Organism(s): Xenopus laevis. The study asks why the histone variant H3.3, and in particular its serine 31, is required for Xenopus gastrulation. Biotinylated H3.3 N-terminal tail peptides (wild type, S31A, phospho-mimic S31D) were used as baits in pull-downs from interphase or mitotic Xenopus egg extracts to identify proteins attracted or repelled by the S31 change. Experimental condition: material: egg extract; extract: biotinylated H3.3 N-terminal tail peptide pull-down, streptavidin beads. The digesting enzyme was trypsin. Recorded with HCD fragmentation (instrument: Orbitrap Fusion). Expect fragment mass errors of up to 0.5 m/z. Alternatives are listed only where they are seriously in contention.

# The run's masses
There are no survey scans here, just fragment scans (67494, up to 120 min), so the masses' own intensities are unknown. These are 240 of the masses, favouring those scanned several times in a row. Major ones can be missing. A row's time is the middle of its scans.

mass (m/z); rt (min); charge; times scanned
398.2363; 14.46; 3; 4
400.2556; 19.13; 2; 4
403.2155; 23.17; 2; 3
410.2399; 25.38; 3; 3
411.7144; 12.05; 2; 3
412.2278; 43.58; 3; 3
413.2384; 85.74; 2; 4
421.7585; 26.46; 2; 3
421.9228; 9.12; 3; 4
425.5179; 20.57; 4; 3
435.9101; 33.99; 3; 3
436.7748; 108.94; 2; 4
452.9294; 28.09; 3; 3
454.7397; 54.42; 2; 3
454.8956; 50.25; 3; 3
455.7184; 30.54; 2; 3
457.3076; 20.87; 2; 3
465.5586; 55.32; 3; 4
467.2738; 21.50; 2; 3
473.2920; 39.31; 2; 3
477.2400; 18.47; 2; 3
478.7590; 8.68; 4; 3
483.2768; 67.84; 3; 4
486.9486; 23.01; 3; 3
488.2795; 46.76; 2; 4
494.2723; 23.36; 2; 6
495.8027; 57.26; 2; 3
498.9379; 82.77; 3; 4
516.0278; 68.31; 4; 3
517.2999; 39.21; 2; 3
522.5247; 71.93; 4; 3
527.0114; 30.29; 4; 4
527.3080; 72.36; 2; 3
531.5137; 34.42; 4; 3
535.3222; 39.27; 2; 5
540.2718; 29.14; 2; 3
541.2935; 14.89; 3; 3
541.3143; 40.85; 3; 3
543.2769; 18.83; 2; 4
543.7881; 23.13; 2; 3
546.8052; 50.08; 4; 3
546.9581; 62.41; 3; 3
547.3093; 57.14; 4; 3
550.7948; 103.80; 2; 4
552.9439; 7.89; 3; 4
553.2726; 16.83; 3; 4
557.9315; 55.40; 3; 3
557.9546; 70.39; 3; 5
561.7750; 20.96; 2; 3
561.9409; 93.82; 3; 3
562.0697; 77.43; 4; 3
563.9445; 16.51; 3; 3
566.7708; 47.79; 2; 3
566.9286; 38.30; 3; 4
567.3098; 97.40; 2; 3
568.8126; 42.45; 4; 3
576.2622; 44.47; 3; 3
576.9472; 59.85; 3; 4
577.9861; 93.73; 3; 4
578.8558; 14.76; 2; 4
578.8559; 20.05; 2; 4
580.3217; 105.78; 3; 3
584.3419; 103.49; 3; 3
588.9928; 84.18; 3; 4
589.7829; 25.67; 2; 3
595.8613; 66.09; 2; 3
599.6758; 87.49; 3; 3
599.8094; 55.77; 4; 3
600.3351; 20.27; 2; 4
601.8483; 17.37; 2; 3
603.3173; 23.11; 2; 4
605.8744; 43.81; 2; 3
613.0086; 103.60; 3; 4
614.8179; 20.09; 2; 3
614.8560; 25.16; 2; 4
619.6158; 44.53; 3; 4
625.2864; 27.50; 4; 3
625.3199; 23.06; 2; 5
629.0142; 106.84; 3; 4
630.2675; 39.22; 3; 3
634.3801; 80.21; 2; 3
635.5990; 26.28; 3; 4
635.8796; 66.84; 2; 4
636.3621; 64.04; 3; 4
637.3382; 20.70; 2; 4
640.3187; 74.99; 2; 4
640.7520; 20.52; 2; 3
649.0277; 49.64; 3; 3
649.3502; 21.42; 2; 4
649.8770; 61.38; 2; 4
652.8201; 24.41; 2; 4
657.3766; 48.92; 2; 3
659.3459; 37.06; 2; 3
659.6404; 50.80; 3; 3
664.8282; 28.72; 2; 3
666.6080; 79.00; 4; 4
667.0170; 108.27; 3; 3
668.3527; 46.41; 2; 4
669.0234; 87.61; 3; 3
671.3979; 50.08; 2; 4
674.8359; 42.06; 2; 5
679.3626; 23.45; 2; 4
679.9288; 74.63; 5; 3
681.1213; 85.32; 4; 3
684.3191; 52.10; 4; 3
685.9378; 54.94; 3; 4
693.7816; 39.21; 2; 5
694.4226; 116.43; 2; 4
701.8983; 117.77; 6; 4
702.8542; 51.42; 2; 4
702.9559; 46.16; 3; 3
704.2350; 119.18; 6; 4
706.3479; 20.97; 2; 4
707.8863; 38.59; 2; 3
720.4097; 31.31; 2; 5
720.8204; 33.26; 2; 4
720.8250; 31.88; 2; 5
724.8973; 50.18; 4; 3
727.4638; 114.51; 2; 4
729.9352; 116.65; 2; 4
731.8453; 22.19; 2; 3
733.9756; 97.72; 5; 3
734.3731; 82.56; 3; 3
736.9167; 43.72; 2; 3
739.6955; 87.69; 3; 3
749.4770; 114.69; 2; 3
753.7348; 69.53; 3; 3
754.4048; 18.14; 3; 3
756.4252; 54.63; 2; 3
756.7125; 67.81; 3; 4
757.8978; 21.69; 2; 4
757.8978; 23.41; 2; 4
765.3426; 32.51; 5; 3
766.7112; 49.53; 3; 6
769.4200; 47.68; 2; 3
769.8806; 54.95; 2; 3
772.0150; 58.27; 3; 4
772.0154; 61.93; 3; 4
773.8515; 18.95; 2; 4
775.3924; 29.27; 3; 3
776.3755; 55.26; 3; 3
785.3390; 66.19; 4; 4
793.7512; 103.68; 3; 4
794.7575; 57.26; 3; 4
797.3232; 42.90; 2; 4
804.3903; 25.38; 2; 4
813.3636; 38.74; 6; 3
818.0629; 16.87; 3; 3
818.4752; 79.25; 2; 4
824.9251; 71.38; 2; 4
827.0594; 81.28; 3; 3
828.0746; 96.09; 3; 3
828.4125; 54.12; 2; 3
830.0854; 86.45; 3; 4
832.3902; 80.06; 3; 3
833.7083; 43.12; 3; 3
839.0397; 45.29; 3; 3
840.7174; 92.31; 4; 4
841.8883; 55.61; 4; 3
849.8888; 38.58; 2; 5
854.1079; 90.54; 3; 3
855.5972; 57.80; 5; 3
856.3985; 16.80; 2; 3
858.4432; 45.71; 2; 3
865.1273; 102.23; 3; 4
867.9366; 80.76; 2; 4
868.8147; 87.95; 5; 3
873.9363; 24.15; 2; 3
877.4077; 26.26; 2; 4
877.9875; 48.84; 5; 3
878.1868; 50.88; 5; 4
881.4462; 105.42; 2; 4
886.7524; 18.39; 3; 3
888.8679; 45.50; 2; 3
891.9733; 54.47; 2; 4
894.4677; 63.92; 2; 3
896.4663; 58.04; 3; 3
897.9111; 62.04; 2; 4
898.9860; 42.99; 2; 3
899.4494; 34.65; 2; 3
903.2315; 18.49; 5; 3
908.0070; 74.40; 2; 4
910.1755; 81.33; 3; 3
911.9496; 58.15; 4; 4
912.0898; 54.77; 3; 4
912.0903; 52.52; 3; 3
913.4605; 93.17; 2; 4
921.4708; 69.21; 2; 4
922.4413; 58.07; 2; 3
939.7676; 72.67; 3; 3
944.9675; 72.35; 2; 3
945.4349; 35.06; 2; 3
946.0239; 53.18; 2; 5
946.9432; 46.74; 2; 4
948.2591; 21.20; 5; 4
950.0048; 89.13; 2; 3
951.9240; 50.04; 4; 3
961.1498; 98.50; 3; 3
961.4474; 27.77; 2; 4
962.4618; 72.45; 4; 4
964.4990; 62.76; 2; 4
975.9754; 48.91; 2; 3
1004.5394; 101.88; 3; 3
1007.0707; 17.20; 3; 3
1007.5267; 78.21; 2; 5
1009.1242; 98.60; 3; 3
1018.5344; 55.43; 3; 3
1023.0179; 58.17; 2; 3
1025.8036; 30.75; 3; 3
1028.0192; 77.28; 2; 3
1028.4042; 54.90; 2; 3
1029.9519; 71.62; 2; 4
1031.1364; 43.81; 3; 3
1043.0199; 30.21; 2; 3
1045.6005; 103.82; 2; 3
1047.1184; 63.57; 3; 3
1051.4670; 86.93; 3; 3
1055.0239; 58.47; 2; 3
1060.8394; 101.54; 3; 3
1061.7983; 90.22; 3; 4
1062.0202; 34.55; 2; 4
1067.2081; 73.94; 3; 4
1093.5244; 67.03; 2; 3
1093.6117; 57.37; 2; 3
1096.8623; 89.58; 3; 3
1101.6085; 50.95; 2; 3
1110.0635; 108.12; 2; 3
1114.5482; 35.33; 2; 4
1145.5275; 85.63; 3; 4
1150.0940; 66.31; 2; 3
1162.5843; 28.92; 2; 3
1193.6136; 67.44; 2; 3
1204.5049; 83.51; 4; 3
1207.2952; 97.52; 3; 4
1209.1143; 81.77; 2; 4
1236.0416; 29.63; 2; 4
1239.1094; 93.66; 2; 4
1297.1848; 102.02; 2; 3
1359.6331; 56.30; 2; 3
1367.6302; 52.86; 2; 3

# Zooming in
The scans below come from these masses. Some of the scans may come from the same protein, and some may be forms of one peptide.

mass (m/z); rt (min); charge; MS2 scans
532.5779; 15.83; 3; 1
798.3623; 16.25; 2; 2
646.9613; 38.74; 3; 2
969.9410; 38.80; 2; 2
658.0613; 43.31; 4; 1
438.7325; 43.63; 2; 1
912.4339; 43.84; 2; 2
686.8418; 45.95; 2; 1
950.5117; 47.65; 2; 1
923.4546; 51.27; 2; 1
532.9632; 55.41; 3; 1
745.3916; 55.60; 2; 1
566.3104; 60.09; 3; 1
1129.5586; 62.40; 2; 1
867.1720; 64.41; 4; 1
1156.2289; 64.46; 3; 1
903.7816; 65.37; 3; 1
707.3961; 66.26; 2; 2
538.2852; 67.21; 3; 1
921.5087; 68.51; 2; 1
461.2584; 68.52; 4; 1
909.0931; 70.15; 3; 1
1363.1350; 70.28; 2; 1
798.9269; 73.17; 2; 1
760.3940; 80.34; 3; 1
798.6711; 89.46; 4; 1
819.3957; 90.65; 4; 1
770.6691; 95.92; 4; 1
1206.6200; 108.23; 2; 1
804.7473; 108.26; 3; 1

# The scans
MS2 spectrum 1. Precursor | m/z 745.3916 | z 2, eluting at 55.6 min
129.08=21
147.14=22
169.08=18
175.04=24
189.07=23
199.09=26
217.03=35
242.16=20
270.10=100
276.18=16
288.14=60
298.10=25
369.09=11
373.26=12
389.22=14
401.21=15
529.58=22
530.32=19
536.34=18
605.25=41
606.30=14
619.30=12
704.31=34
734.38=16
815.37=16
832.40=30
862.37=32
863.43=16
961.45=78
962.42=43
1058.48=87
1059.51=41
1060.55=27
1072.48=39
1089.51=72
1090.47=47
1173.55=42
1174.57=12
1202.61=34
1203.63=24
First choice: SSLLQEQVSELEK
Conf.: 99%
From: Centrosomal protein 85kDa S homeolog (cep85.S, A0A8J0Q356)
Ion assignments: y1-H2O at 129.08, y1 or a2 at 147.14, b2 at 175.04, b3-H2O at 270.10, y2 at 276.18, b3 at 288.14, a4 at 373.26, y3 at 389.22, b4 at 401.21, y9-H2O²⁺ at 536.34, y5 at 605.25, y5 M+1 at 606.30, y6 at 704.31, y7-NH3 at 815.37, y7 at 832.40, y8 at 961.45, y8 M+1 at 962.42, y9-NH3 at 1072.48, y9 at 1089.51, y9 M+1 at 1090.47, y10 at 1202.61, y10 M+1 at 1203.63

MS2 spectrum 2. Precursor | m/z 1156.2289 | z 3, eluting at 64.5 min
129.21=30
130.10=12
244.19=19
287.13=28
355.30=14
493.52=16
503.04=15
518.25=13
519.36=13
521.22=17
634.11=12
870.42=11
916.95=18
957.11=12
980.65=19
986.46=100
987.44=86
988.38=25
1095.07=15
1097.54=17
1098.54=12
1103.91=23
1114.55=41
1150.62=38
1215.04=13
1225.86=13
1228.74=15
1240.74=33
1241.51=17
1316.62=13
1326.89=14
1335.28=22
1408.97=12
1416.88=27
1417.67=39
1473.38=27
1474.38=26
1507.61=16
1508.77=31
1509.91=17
First choice: TGQYALYQNSHGWKPEQYSLQPGAEISAWR picked at isotope +1
Conf.: 90%
From: Centrosomal protein 85kDa S homeolog (cep85.S, A0A8J0Q356)
Ion assignments: b3 at 287.13, b5 at 521.22, b6 at 634.11, y16²⁺ at 916.95, y17²⁺ at 980.65, y9 at 986.46, y10 at 1114.55, b21²⁺ at 1240.74, y23²⁺ at 1335.28, y24²⁺ at 1416.88, b25²⁺ at 1417.67, y25²⁺ at 1473.38, y26²⁺ at 1508.77

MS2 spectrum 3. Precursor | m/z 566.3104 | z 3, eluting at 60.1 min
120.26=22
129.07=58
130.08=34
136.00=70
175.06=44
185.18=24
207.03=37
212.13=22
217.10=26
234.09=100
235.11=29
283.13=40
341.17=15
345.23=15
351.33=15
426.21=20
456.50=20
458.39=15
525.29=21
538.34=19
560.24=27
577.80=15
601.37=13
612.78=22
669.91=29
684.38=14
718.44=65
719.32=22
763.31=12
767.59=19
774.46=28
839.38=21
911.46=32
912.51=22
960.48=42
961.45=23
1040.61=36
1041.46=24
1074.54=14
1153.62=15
First choice: YALFKNPQNYLLGR
Conf.: 99%
From: Ras-associated and pleckstrin homology domains-containing protein 1 isoform X1 (raph1.S, A0A8J0U0N3)
Ion assignments: immonium F at 120.26, immonium Y at 136.00, y1 at 175.06, a2 at 207.03, b2-H2O at 217.10, y3 at 345.23, y4 at 458.39, precursor-H2O³⁺ at 560.24, y13²⁺ at 767.59, y8 at 960.48, y8 M+1 at 961.45, y9 at 1074.54

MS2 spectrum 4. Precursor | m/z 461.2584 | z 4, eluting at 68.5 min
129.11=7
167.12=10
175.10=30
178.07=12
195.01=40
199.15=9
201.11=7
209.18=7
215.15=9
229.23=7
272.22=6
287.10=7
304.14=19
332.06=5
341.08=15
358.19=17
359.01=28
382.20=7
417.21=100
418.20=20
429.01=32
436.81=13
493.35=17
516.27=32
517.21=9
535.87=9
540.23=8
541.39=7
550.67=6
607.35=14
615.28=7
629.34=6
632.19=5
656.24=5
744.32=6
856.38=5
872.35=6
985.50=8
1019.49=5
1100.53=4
First choice: GHYTVGKEIIDLVLER
Conf.: 99%
From: Tubulin alpha chain (tuba5.L, A0A1L8HEI6)
Ion assignments: a2 at 167.12, y1 at 175.10, b2-NH3 at 178.07, b2 at 195.01, y3²⁺ at 209.18, y2-NH3 at 287.10, y2 at 304.14, b3-NH3 at 341.08, b3 at 358.19, y3 at 417.21, y3 M+1 at 418.20, y11³⁺ at 429.01, b8²⁺ at 436.81, b9²⁺ at 493.35, y4 at 516.27, y4 M+1 at 517.21, b5-H2O at 540.23, b11²⁺ at 607.35, b6 at 615.28, y5 at 629.34, y6 at 744.32, b8 at 872.35, b9 at 985.50

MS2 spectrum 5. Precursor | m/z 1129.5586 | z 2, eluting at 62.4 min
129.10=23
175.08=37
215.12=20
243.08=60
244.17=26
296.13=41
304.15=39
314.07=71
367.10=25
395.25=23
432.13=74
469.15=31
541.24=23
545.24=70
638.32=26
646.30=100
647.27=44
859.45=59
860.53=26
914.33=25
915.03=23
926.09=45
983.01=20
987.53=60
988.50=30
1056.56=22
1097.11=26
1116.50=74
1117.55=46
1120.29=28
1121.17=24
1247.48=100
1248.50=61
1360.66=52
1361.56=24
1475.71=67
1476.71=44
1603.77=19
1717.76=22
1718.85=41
First choice: ELAVQNQDLMEQNVTLQER
Conf.: 99%
From: Centrosomal protein 85kDa S homeolog (cep85.S, A0A8J0Q356)
Ion assignments: y1 at 175.08, a2 at 215.12, b2 at 243.08, b3-H2O at 296.13, y2 at 304.15, b3 at 314.07, b4-H2O at 395.25, y3 at 432.13, b5 at 541.24, y4 at 545.24, b6-NH3 at 638.32, y5 at 646.30, y5 M+1 at 647.27, y7 at 859.45, y7 M+1 at 860.53, y15-H2O²⁺ at 914.33, y8 at 987.53, y8 M+1 at 988.50, y9 at 1116.50, y9 M+1 at 1117.55, precursor-H2O²⁺ at 1120.29, y10 at 1247.48, y10 M+1 at 1248.50, y11 at 1360.66, y11 M+1 at 1361.56, y12 at 1475.71, y12 M+1 at 1476.71, y13 at 1603.77, y14 at 1717.76

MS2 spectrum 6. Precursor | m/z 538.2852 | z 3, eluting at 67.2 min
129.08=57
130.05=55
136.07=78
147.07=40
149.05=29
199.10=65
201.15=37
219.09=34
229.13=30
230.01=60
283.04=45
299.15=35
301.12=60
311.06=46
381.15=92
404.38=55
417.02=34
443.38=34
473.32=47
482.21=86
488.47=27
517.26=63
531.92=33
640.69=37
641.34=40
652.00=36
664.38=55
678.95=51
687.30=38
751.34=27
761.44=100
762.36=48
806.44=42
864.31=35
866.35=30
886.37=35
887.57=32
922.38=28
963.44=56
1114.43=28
First choice: YM[Oxidation]VEVDVPFLTRK
Conf.: 99%
From: MGC82636 protein (MGC82636, Q6GPT0)
Ion assignments: y1-H2O at 129.08, immonium Y at 136.07, y1 at 147.07, a2 at 283.04, b2 at 311.06, y6²⁺ at 381.15, y3 at 404.38, y8²⁺ at 488.47, y4 at 517.26, y11²⁺ at 652.00, y5 at 664.38, y6 at 761.44, y6 M+1 at 762.36

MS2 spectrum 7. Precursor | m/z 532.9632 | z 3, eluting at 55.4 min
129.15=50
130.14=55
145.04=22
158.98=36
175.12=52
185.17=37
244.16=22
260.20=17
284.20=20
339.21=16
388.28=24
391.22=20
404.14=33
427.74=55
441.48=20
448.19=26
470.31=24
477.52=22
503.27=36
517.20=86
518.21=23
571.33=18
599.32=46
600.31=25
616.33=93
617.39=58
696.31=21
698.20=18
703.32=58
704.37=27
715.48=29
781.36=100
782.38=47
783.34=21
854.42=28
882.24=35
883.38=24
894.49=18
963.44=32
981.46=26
First choice: IARPDLDLSVINDR
Conf.: 95%
From: HAUS augmin-like complex subunit 8 (haus8, Q0IHJ3)
Ion assignments: y1 at 175.12, b2 at 185.17, b7²⁺ at 391.22, y3 at 404.14, b8²⁺ at 448.19, y4 at 517.20, y4 M+1 at 518.21, y10-H2O²⁺ at 571.33, y5 at 616.33, y6 at 703.32, y6 M+1 at 704.37, b7 at 781.36, b7 M+1 at 782.38, b8 at 894.49, b9-H2O at 963.44, b9 at 981.46

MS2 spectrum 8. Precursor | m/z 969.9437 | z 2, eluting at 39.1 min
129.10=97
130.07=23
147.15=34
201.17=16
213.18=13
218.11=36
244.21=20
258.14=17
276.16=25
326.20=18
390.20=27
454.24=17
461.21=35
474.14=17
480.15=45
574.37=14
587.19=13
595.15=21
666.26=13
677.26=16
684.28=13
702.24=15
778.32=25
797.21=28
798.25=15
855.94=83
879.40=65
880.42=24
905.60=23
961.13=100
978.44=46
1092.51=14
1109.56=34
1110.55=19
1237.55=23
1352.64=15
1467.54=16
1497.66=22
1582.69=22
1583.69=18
First choice: EVKDDDQMVTTCIAGDAK
Conf.: 99%
From: MGC82636 protein (MGC82636, Q6GPT0)
Ion assignments: y1-H2O at 129.10, y1 at 147.15, a2 or y2-NH3 at 201.17, y2 at 218.11, y4 at 390.20, b4-H2O at 454.24, y5 at 461.21, y6 at 574.37, b5 at 587.19, y7 at 677.26, b6-H2O at 684.28, b6 at 702.24, y8 at 778.32, y16²⁺ at 855.94, y9 at 879.40, y9 M+1 at 880.42, y17²⁺ at 905.60, precursor-H2O²⁺ at 961.13, y10 at 978.44, y11-NH3 at 1092.51, y11 at 1109.56, y11 M+1 at 1110.55, y12 at 1237.55, y13 at 1352.64, y14 at 1467.54, y15 at 1582.69, y15 M+1 at 1583.69

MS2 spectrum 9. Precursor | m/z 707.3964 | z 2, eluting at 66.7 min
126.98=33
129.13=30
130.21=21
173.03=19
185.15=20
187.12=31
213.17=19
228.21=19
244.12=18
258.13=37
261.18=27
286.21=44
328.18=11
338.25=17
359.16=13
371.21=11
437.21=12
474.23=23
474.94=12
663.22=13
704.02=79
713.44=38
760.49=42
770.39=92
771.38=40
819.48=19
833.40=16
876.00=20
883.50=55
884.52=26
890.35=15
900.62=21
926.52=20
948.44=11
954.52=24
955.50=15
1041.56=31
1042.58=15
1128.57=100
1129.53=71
First choice: VWSSALGPSQLLR
Conf.: 99%
From: Guanine nucleotide-binding protein-like 1 (gnl1.S, A0A974C4C6)
Ion assignments: a2 at 258.13, b2 at 286.21, y6 at 713.44, y7 at 770.39, y7 M+1 at 771.38, y8 at 883.50, y8 M+1 at 884.52, y9 at 954.52, y9 M+1 at 955.50, y10 at 1041.56, y10 M+1 at 1042.58, y11 at 1128.57, y11 M+1 at 1129.53

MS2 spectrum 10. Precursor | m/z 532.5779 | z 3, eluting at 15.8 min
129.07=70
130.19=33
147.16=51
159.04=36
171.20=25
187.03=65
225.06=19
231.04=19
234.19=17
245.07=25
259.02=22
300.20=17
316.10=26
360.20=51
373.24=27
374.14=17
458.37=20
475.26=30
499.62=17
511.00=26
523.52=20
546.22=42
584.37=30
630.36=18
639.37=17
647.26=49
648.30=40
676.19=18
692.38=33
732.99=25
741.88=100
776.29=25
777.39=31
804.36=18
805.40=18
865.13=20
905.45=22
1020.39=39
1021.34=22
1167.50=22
First choice: LGEEFDEETADGRK
Conf.: 99%
From: MGC82636 protein (MGC82636, Q6GPT0)
Ion assignments: y1-H2O at 129.07, y1 at 147.16, b2 at 171.20, b3 at 300.20, y3 at 360.20, y4 at 475.26, y9²⁺ at 511.00, y5 at 546.22, y10²⁺ at 584.37, y6-NH3 at 630.36, y6 or b12²⁺ at 647.26, y13-H2O²⁺ at 732.99, y13²⁺ at 741.88, y7 at 776.29, y8 at 905.45, y9 at 1020.39, y9 M+1 at 1021.34, y10 at 1167.50

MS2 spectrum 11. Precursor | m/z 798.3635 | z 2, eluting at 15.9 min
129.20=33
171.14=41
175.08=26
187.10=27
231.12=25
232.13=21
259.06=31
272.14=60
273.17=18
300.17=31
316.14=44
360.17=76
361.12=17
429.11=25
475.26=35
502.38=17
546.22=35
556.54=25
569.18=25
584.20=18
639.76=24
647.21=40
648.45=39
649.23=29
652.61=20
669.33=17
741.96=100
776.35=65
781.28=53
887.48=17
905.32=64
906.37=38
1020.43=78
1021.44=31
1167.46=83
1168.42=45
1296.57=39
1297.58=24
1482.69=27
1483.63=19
The same neutral mass as scan 10, at another charge and at about the same time. Recurring here: that scan's y4, y5, y7, y8, y9, y10, y10²⁺ and y13²⁺.
First choice: LGEEFDEETADGRK
Conf.: 99%
From: MGC82636 protein (MGC82636, Q6GPT0)
Ion assignments: b2 at 171.14, a3 at 272.14, b3 at 300.17, y3 at 360.17, y3 M+1 at 361.12, b4 at 429.11, y4 at 475.26, y5 at 546.22, y10²⁺ at 584.20, y11-H2O²⁺ at 639.76, y6 at 647.21, y13²⁺ at 741.96, y7 at 776.35, y8-H2O at 887.48, y8 at 905.32, y8 M+1 at 906.37, y9 at 1020.43, y9 M+1 at 1021.44, y10 at 1167.46, y10 M+1 at 1168.42, y11 at 1296.57, y11 M+1 at 1297.58, y13 at 1482.69, y13 M+1 at 1483.63

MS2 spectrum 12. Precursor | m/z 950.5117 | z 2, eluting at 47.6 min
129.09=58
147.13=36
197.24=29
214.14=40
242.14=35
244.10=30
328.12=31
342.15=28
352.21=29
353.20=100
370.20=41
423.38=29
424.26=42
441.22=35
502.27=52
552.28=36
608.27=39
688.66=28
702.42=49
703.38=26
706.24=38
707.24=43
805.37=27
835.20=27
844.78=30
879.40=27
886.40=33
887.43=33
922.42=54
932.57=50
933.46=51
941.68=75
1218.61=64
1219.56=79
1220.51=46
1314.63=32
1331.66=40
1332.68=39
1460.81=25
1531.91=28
First choice: QLQAQISNSEVTVNQLK
Conf.: 99%
From: Early endosome antigen 1 isoform X1 (eea1.S, A0A1L8GUQ2)
Ion assignments: y1-H2O at 129.09, y1 at 147.13, a2 at 214.14, b2 at 242.14, a3 at 342.15, b3-H2O at 352.21, b3-NH3 at 353.20, b3 at 370.20, b4-H2O at 423.38, b4-NH3 at 424.26, b4 at 441.22, y4 at 502.27, b5-NH3 at 552.28, y6 at 702.42, y6 M+1 at 703.38, y16²⁺ at 886.40, precursor-H2O²⁺ at 941.68, y11 at 1218.61, y12 at 1331.66, y12 M+1 at 1332.68

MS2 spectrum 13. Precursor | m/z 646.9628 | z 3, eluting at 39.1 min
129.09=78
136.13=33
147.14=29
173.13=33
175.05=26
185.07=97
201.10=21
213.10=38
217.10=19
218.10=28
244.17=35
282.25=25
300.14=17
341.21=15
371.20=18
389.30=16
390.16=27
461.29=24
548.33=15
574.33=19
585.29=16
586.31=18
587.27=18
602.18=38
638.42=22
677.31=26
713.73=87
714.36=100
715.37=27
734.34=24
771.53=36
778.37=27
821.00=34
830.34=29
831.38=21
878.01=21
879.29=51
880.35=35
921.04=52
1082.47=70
Same neutral mass as scan 8, at another charge and at about the same time. Shared peaks include scan 8's y1, y2, y4, y5, y6, y7, y8 and y9.
First choice: EVKDDDQMVTTCIAGDAK
Conf.: 99%
From: MGC82636 protein (MGC82636, Q6GPT0)
Ion assignments: y1-H2O at 129.09, y1 at 147.14, a2 or y2-NH3 at 201.10, y2 at 218.10, y4 at 390.16, y5 at 461.29, y6 at 574.33, b5 at 587.27, y7 at 677.31, y14²⁺ at 734.34, y8 at 778.37, b7 at 830.34, y9 at 879.29, y9 M+1 at 880.35

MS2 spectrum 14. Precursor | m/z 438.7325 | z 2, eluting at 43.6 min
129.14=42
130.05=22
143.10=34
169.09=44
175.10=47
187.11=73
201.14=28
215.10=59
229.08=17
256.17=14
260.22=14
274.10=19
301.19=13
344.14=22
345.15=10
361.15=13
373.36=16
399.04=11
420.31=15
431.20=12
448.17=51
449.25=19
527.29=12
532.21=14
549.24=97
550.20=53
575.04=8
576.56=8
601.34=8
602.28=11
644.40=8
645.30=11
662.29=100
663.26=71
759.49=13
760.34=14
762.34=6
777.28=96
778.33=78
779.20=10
First choice: VDLTSWR
Conf.: 99%
From: Guanine nucleotide-binding protein-like 1 (gnl1.S, A0A974C4C6)
Ion assignments: y1 at 175.10, a2 at 187.11, b2 at 215.10, y2-NH3 at 344.14, y2 at 361.15, y3-NH3 at 431.20, y3 at 448.17, y3 M+1 at 449.25, y4-NH3 at 532.21, y4 at 549.24, y5-NH3 at 645.30, y5 at 662.29, y6-NH3 at 760.34, y6 at 777.28

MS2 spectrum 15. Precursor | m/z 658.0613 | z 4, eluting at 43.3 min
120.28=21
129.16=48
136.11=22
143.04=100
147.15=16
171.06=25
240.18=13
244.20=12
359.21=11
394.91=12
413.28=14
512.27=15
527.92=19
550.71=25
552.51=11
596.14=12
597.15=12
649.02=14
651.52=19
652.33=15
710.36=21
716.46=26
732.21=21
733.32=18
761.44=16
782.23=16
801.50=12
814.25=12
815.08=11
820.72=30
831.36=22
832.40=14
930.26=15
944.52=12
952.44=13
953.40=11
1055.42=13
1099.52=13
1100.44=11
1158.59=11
First choice: GIDSEGHAANFVETEQIVHYNGNK
Conf.: 99%
From: Phosphatidylinositol-3-phosphatase SAC1 (sacm1l, Q6GM29)
Ion assignments: immonium F at 120.28, y1-H2O at 129.16, immonium Y at 136.11, a2 at 143.04, y1 at 147.15, b2 at 171.06, y19³⁺ at 710.36, y12²⁺ at 716.46, y6 at 732.21, y21³⁺ at 782.23, y7-NH3 at 814.25, y22³⁺ at 820.72, y7 at 831.36, y7 M+1 at 832.40, y8 at 944.52, b10 at 952.44, y9-NH3 or y19-H2O²⁺ at 1055.42, b11 or b20²⁺ at 1099.52

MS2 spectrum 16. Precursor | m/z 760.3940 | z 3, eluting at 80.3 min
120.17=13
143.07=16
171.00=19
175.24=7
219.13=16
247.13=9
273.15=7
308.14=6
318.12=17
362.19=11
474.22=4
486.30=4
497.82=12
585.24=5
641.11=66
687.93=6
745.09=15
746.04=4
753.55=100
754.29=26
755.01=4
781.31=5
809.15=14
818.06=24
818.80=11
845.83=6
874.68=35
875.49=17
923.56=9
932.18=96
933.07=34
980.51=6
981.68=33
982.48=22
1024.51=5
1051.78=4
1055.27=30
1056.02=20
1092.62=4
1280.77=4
First choice: AVFVDLEPSVIDEVRNGTYR
Conf.: 90%
From: Tubulin alpha chain (tuba5.L, A0A1L8HEI6)
Ion assignments: immonium F at 120.17, a2 at 143.07, b2 at 171.00, y1 at 175.24, b3 at 318.12, y8²⁺ at 497.82, y13²⁺ at 753.55, precursor-H2O³⁺ at 754.29, y14-H2O²⁺ at 809.15, y14²⁺ at 818.06, y15²⁺ at 874.68, y16²⁺ at 932.18, y17²⁺ at 981.68, y18²⁺ at 1055.27, y9-NH3 at 1092.62

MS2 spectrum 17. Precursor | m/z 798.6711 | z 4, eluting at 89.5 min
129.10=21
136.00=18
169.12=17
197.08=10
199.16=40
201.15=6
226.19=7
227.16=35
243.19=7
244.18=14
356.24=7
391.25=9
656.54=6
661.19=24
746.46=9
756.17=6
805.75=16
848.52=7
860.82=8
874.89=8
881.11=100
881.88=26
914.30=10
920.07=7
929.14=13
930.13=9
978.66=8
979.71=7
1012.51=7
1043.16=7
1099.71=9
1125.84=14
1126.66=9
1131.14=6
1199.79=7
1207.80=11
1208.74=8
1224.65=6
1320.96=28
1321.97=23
First choice: ILEPVPESELEVHIDQIYRPGSALDFPK
Conf.: 99%
From: Guanine nucleotide-binding protein-like 1 (gnl1.S, A0A974C4C6)
Ion assignments: y1-H2O at 129.10, immonium Y at 136.00, a2 at 199.16, y2-H2O at 226.19, b2 at 227.16, y2 at 244.18, b3 at 356.24, y3 at 391.25, y13²⁺ at 746.46, y21³⁺ or b21³⁺ at 805.75, y15²⁺ at 860.82, y23³⁺ at 881.11, y16-H2O²⁺ at 920.07, y16²⁺ at 929.14, y17²⁺ at 978.66, y18²⁺ at 1043.16, y19²⁺ at 1099.71, b19²⁺ at 1131.14, y21²⁺ at 1207.80, y23²⁺ at 1320.96

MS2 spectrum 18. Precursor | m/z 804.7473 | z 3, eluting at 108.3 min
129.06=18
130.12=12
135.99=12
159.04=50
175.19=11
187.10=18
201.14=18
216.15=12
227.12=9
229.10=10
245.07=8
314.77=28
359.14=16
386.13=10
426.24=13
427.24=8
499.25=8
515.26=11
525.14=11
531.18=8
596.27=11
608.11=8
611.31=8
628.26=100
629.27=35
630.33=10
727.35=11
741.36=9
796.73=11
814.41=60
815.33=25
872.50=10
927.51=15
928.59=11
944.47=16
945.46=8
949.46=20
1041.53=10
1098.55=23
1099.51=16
First choice: EVSQVALLSNSWGNIWPGDAIR
Conf.: 90%
From: Neurochondrin (ncdn, Q640K1)
Ion assignments: immonium W at 159.04, y1 at 175.19, a2 at 201.14, b2 at 229.10, y6²⁺ at 314.77, y3 at 359.14, b4-H2O at 426.24, a5 at 515.26, y5 at 531.18, b6-H2O at 596.27, y6-NH3 at 611.31, y6 at 628.26, y6 M+1 at 629.27, b7 at 727.35, y7 at 814.41, y7 M+1 at 815.33, y8 or b9 at 927.51, y9 or b10 at 1041.53, y10 at 1098.55, y10 M+1 at 1099.51

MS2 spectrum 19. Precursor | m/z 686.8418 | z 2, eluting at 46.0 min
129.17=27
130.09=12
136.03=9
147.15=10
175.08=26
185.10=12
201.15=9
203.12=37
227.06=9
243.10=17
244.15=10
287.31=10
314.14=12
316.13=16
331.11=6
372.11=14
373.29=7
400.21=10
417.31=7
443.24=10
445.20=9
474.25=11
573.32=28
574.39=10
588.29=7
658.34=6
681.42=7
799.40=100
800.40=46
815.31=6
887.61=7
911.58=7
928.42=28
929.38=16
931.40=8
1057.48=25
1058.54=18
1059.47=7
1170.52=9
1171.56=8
First choice: MALEEPEPLTSR
Conf.: 99%
From: Neurochondrin (ncdn, Q640K1)
Ion assignments: y1 or a2 at 175.08, b2-H2O at 185.10, b2 at 203.12, b3 at 316.13, y7²⁺ at 400.21, a4 at 417.31, b4 at 445.20, y5 at 573.32, y5 M+1 at 574.39, y7 at 799.40, y8 at 928.42, y8 M+1 at 929.38, y9 at 1057.48, y9 M+1 at 1058.54, y10 at 1170.52, y10 M+1 at 1171.56

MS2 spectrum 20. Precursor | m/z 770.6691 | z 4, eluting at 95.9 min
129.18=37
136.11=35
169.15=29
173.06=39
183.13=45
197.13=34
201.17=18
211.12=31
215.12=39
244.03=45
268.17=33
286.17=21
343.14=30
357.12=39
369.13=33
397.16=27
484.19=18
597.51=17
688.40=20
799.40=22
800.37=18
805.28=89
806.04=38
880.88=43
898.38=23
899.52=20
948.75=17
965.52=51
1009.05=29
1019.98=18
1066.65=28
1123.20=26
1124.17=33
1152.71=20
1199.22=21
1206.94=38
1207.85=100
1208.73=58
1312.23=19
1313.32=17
First choice: ITAAVPLPALDGSIFTKEDLQSTLLDGHR picked at isotope +1
Conf.: 99%
From: HAUS augmin-like complex subunit 8 (haus8, Q0IHJ3)
Ion assignments: b2-H2O at 197.13, b2 at 215.12, b3-H2O at 268.17, b3 at 286.17, b4 at 357.12, y3 at 369.13, y4 at 484.19, y5 at 597.51, y22³⁺ at 805.28, y15²⁺ at 880.88, y8 at 898.38, y18²⁺ at 1009.05, y19²⁺ at 1066.65, y20²⁺ at 1123.20, y22²⁺ at 1206.94, y24²⁺ at 1312.23

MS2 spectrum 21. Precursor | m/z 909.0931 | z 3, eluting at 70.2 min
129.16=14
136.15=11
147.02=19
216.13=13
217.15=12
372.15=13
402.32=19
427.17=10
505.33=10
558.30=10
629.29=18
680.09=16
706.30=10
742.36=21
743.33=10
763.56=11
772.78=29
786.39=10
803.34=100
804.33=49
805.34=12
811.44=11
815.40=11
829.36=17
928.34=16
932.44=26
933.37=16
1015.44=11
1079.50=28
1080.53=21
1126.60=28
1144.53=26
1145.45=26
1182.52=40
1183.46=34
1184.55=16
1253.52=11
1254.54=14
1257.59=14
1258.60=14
First choice: AYHEQLSVSEITNACFEPSNQMVK
Conf.: 99%
From: Tubulin alpha chain (tuba5.L, A0A1L8HEI6)
Ion assignments: y1-H2O at 129.16, immonium Y at 136.15, y1 at 147.02, b3 at 372.15, y7²⁺ at 402.32, y4 at 505.33, b5 at 629.29, b12²⁺ at 680.09, y6 at 706.30, b6 at 742.36, b6 M+1 at 743.33, b14-H2O²⁺ at 763.56, b14²⁺ at 772.78, y7-NH3 at 786.39, y7 at 803.34, y7 M+1 at 804.33, b7-H2O at 811.44, b7 at 829.36, b8 at 928.34, y8 at 932.44, y8 M+1 at 933.37, b9 at 1015.44, y9 at 1079.50, y9 M+1 at 1080.53, b10 at 1144.53, y10 at 1182.52, y10 M+1 at 1183.46, y11 at 1253.52, b11 at 1257.59

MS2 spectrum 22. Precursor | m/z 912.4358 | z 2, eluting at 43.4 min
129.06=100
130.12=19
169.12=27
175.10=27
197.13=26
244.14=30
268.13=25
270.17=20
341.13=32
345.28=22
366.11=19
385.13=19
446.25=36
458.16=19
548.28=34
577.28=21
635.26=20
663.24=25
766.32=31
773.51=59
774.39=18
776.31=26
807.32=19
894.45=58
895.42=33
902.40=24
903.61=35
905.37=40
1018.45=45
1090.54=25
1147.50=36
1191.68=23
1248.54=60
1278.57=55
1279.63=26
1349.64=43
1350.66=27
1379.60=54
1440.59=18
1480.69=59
First choice: YDPVASTSTEPETTLGR
Conf.: 99%
From: Centromere protein T L homeolog (cenpt.L, B1H1T8)
Ion assignments: y1 at 175.10, y3 at 345.28, y4 at 446.25, b4-NH3 at 458.16, y7 or y15²⁺ at 773.51, y8 at 902.40, precursor-H2O²⁺ at 903.61, y10 at 1090.54, y11 at 1191.68, y12 at 1278.57, y12 M+1 at 1279.63, y13 at 1349.64, y13 M+1 at 1350.66

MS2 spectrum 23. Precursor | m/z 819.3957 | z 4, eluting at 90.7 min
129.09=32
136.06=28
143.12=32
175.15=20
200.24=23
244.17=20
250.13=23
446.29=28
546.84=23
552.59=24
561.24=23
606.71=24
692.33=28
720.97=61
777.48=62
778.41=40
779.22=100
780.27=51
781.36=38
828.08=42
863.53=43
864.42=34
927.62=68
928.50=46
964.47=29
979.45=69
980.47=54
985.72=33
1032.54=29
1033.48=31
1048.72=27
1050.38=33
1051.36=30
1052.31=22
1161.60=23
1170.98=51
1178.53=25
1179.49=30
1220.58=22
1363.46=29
First choice: MPKPSHANFSLDDITAQLEQASLSMDEAAR picked at isotope +1
Conf.: 98%
From: Ras-associated and pleckstrin homology domains-containing protein 1 isoform X1 (raph1.S, A0A8J0U0N3)
Ion assignments: y1 at 175.15, y4 at 446.29, b15³⁺ at 552.59, y5 at 561.24, y6 at 692.33, b13²⁺ at 720.97, b14²⁺ at 777.48, y7 at 779.22, y7 M+1 at 780.27, b15²⁺ at 828.08, b16²⁺ or b8 at 863.53, b17²⁺ at 927.62, y9 at 979.45, y9 M+1 at 980.47, y19²⁺ or y10-H2O at 1032.54, b19²⁺ at 1048.72, y10 at 1050.38, y11-NH3 at 1161.60, y11 at 1178.53

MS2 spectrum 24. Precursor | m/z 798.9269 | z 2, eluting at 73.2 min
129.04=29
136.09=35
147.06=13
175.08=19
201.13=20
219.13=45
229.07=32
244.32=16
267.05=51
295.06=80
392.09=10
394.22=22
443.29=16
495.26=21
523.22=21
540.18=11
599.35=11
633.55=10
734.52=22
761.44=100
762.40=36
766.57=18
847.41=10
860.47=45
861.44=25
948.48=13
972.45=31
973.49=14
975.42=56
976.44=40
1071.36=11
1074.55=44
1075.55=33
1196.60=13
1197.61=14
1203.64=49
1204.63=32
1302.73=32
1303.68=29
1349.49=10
Compared with scan 6, this peptide measures about 15.99 Da lighter. Shared peaks include that scan's y1 and y6. Shifted by that mass: that scan's b2 to 295.06.
First choice: YMVEVDVPFLTRK
Conf.: 99%
From: MGC82636 protein (MGC82636, Q6GPT0)
Ion assignments: y1-H2O at 129.04, y1 at 147.06, a2 at 267.05, b2 at 295.06, b3 at 394.22, a4 at 495.26, b4 at 523.22, y6 at 761.44, y6 M+1 at 762.40, y7 at 860.47, y7 M+1 at 861.44, y8 at 975.42, y8 M+1 at 976.44, y9 at 1074.55, y9 M+1 at 1075.55, y10 at 1203.64, y10 M+1 at 1204.63, y11 at 1302.73, y11 M+1 at 1303.68

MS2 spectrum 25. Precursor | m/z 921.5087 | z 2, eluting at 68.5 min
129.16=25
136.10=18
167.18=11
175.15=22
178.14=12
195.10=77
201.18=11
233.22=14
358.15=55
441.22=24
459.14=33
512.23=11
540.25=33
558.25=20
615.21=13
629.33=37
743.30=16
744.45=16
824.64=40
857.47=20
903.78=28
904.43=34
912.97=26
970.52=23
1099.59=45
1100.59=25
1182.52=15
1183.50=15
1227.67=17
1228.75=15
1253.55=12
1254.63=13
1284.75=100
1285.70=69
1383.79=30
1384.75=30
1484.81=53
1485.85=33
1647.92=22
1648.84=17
Same neutral mass as scan 4, in a different charge state and at about the same time. The peaks in common include scan 4's b2, b3, b6, y1 and y5.
First choice: GHYTVGKEIIDLVLER
Conf.: 99%
From: Tubulin alpha chain (tuba5.L, A0A1L8HEI6)
Ion assignments: immonium Y at 136.10, a2 at 167.18, y1 at 175.15, b2 at 195.10, b3 at 358.15, b4-H2O at 441.22, b4 at 459.14, b5-H2O at 540.25, b5 at 558.25, b6 at 615.21, y5 at 629.33, b7 at 743.30, y14²⁺ at 824.64, y7 at 857.47, y8 at 970.52, y9 at 1099.59, y9 M+1 at 1100.59, y10 at 1227.67, y10 M+1 at 1228.75, y11 at 1284.75, y11 M+1 at 1285.70, y12 at 1383.79, y12 M+1 at 1384.75, y13 at 1484.81, y13 M+1 at 1485.85, y14 at 1647.92, y14 M+1 at 1648.84

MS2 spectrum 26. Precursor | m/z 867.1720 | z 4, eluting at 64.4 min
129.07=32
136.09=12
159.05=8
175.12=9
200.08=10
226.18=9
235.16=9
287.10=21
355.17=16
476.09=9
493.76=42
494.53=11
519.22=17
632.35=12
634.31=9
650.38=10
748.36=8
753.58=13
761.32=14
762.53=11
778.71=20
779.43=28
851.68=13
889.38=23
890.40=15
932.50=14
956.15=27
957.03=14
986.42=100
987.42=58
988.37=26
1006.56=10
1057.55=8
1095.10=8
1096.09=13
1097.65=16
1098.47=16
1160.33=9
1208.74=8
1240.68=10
First choice: TGQYALYQNSHGWKPEQYSLQPGAEISAWR
Conf.: 90%
From: Centrosomal protein 85kDa S homeolog (cep85.S, A0A8J0Q356)
Ion assignments: immonium Y at 136.09, y1 at 175.12, b3 at 287.10, y9²⁺ at 493.76, y4 at 519.22, y5 at 632.35, b6 at 634.31, y6 at 761.32, y8 at 889.38, y8 M+1 at 890.40, y9 at 986.42, y9 M+1 at 987.42, b21²⁺ at 1240.68

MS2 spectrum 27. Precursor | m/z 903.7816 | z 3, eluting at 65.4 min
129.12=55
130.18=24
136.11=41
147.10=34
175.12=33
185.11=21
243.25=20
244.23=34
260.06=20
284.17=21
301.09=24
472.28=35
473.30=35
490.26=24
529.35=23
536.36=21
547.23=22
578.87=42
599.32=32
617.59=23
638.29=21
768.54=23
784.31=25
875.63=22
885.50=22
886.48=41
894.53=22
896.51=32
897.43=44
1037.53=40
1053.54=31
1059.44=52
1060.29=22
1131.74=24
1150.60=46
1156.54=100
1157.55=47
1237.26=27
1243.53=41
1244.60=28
First choice: GNEVQAHSTLLSQTSPYNDMYIIK
Conf.: 99%
From: Centrosomal protein 85kDa S homeolog (cep85.S, A0A8J0Q356)
Ion assignments: y1-H2O at 129.12, immonium Y at 136.11, y1 at 147.10, y2-NH3 at 243.25, y2 at 260.06, b3-NH3 at 284.17, b3 at 301.09, y4 at 536.36, y9²⁺ at 578.87, b6 at 599.32, b15-H2O²⁺ at 768.54, y7 at 896.51, b10 at 1037.53, y8 at 1059.44, y8 M+1 at 1060.29, b11 at 1150.60, y9 at 1156.54, y9 M+1 at 1157.55, y10 at 1243.53, y10 M+1 at 1244.60

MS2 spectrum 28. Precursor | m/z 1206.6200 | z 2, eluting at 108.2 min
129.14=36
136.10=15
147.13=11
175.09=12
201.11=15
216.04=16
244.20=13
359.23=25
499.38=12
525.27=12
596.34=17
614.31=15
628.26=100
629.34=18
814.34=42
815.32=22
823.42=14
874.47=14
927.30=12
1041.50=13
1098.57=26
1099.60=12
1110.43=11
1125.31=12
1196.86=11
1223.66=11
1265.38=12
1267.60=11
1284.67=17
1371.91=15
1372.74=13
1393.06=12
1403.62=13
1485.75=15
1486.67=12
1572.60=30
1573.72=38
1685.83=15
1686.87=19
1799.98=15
The same neutral mass as scan 18, at another charge and at about the same time. The peaks in common include scan 18's y1, y3, y6, y7 and y10.
First choice: EVSQVALLSNSWGNIWPGDAIR
Conf.: 99%
From: Neurochondrin (ncdn, Q640K1)
Ion assignments: y1 at 175.09, a2 at 201.11, y3 at 359.23, b5-H2O at 525.27, b6-H2O at 596.34, b6 at 614.31, y6 at 628.26, y6 M+1 at 629.34, y7 at 814.34, y7 M+1 at 815.32, b8-NH3 at 823.42, y9 or b10 at 1041.50, y10 at 1098.57, y10 M+1 at 1099.60, y11-NH3 at 1267.60, y11 at 1284.67, y13 or b14 at 1485.75, y14 at 1572.60, y15 at 1685.83, y15 M+1 at 1686.87

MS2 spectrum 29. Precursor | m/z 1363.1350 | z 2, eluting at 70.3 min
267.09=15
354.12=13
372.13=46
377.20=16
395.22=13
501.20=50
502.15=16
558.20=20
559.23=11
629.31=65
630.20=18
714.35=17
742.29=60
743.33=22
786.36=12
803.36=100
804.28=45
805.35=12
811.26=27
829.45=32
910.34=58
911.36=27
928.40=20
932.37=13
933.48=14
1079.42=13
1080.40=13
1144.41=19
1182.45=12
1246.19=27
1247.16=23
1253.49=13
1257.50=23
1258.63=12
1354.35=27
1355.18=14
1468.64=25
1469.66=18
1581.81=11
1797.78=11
Same neutral mass as scan 21, at another charge and at about the same time. Recurring here: scan 21's b8, b10, b11, y7, y8, y9, y10 and y11.
First choice: AYHEQLSVSEITNACFEPSNQMVK
Conf.: 99%
From: Tubulin alpha chain (tuba5.L, A0A1L8HEI6)
Ion assignments: b3-H2O at 354.12, b3 at 372.13, y3 at 377.20, b4 at 501.20, b4 M+1 at 502.15, b5 at 629.31, b5 M+1 at 630.20, a6 at 714.35, b6 at 742.29, b6 M+1 at 743.33, y7-NH3 at 786.36, y7 at 803.36, y7 M+1 at 804.28, b7-H2O at 811.26, b7 at 829.45, b8-H2O at 910.34, b8 at 928.40, y8 at 932.37, y9 at 1079.42, b10 at 1144.41, y10 at 1182.45, y22²⁺ at 1246.19, y11 at 1253.49, b11 at 1257.50, b11 M+1 at 1258.63, precursor-H2O²⁺ at 1354.35, y13 at 1468.64, y13 M+1 at 1469.66, y14 at 1581.81, y16 at 1797.78

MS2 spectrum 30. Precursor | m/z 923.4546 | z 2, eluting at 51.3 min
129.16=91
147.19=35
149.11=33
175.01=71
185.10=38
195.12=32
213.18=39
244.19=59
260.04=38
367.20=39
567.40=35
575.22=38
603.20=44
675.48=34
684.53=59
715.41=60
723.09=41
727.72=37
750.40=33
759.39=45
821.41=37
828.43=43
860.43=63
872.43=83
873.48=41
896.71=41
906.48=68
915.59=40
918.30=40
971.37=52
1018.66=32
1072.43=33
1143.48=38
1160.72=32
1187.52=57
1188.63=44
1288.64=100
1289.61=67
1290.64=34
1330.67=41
First choice: MQAGEGETAVLNQLQEK
Conf.: 90%
From: Early endosome antigen 1 isoform X1 (eea1.S, A0A1L8GUQ2)
Ion assignments: y1 at 147.19, b2 at 260.04, y6 at 759.39, y7 at 872.43, y7 M+1 at 873.48, y8 at 971.37, y10 at 1143.48

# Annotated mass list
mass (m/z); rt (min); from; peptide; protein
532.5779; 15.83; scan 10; LGEEFDEETADGRK; MGC82636 protein (Q6GPT0)
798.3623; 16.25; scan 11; LGEEFDEETADGRK; MGC82636 protein (Q6GPT0)
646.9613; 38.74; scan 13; EVKDDDQMVTTCIAGDAK; MGC82636 protein (Q6GPT0)
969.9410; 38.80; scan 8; EVKDDDQMVTTCIAGDAK; MGC82636 protein (Q6GPT0)
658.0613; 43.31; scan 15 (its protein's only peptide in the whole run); GIDSEGHAANFVETEQIVHYNGNK; sacm1l (rests on one peptide)
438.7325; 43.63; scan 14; VDLTSWR; gnl1.S
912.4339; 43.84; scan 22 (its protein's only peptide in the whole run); YDPVASTSTEPETTLGR; cenpt.L (rests on one peptide)
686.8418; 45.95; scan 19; MALEEPEPLTSR; ncdn
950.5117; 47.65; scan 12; QLQAQISNSEVTVNQLK; eea1.S
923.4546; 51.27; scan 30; MQAGEGETAVLNQLQEK; eea1.S
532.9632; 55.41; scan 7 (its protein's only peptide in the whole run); IARPDLDLSVINDR; haus8 (rests on one peptide)
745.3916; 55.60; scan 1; SSLLQEQVSELEK; cep85.S
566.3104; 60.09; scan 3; YALFKNPQNYLLGR; raph1.S
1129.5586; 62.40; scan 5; ELAVQNQDLMEQNVTLQER; cep85.S
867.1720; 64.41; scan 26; TGQYALYQNSHGWKPEQYSLQPGAEISAWR; cep85.S
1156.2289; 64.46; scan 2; TGQYALYQNSHGWKPEQYSLQPGAEISAWR picked at isotope +1; cep85.S
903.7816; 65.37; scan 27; GNEVQAHSTLLSQTSPYNDMYIIK; cep85.S
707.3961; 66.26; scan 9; VWSSALGPSQLLR; gnl1.S
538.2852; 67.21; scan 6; YM[Oxidation]VEVDVPFLTRK; MGC82636 protein (Q6GPT0)
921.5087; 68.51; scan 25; GHYTVGKEIIDLVLER; tuba5.L
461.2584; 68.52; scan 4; GHYTVGKEIIDLVLER; tuba5.L
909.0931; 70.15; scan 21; AYHEQLSVSEITNACFEPSNQMVK; tuba5.L
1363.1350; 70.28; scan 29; AYHEQLSVSEITNACFEPSNQMVK; tuba5.L
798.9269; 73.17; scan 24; YMVEVDVPFLTRK; MGC82636 protein (Q6GPT0)
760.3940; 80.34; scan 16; AVFVDLEPSVIDEVRNGTYR; tuba5.L
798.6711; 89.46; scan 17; ILEPVPESELEVHIDQIYRPGSALDFPK; gnl1.S
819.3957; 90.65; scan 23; MPKPSHANFSLDDITAQLEQASLSMDEAAR picked at isotope +1; raph1.S
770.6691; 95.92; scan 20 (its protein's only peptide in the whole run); ITAAVPLPALDGSIFTKEDLQSTLLDGHR picked at isotope +1; haus8 (rests on one peptide)
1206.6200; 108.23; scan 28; EVSQVALLSNSWGNIWPGDAIR; ncdn
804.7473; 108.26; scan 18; EVSQVALLSNSWGNIWPGDAIR; ncdn

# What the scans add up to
- Scans 1, 2, 5, 26 and 27: 4 peptides of Centrosomal protein 85kDa S homeolog (cep85.S, A0A8J0Q356). These scans cover residues 196-225, 297-320, 443-455 and 583-601 of its 711 residues.
- Scans 3 and 23: 2 peptides of Ras-associated and pleckstrin homology domains-containing protein 1 isoform X1 (raph1.S, A0A8J0U0N3). These scans cover residues 144-173 and 383-396 of its 1282 residues.
- Scans 4, 16, 21, 25 and 29: 3 peptides of Tubulin alpha chain (tuba5.L, A0A1L8HEI6). These scans cover residues 65-84, 106-121 and 281-304 of its 449 residues.
- Scans 6, 8, 10, 11, 13 and 24: 3 peptides of MGC82636 protein (MGC82636, Q6GPT0). These scans cover residues 21-33, 68-81 and 109-126 of its 135 residues.
- Scans 7 and 20: 2 peptides of HAUS augmin-like complex subunit 8 (haus8, Q0IHJ3). These scans cover residues 85-127 of its 367 residues.
- Scans 9, 14 and 17: 3 peptides of Guanine nucleotide-binding protein-like 1 (gnl1.S, A0A974C4C6). These scans cover residues 105-132, 281-293 and 303-309 of its 608 residues.
- Scans 12 and 30: 2 peptides of Early endosome antigen 1 isoform X1 (eea1.S, A0A1L8GUQ2). These scans cover residues 250-266 and 546-562 of its 1400 residues.
- Scans 18, 19 and 28: 2 peptides of Neurochondrin (ncdn, Q640K1). These scans cover residues 309-320 and 432-453 of its 720 residues.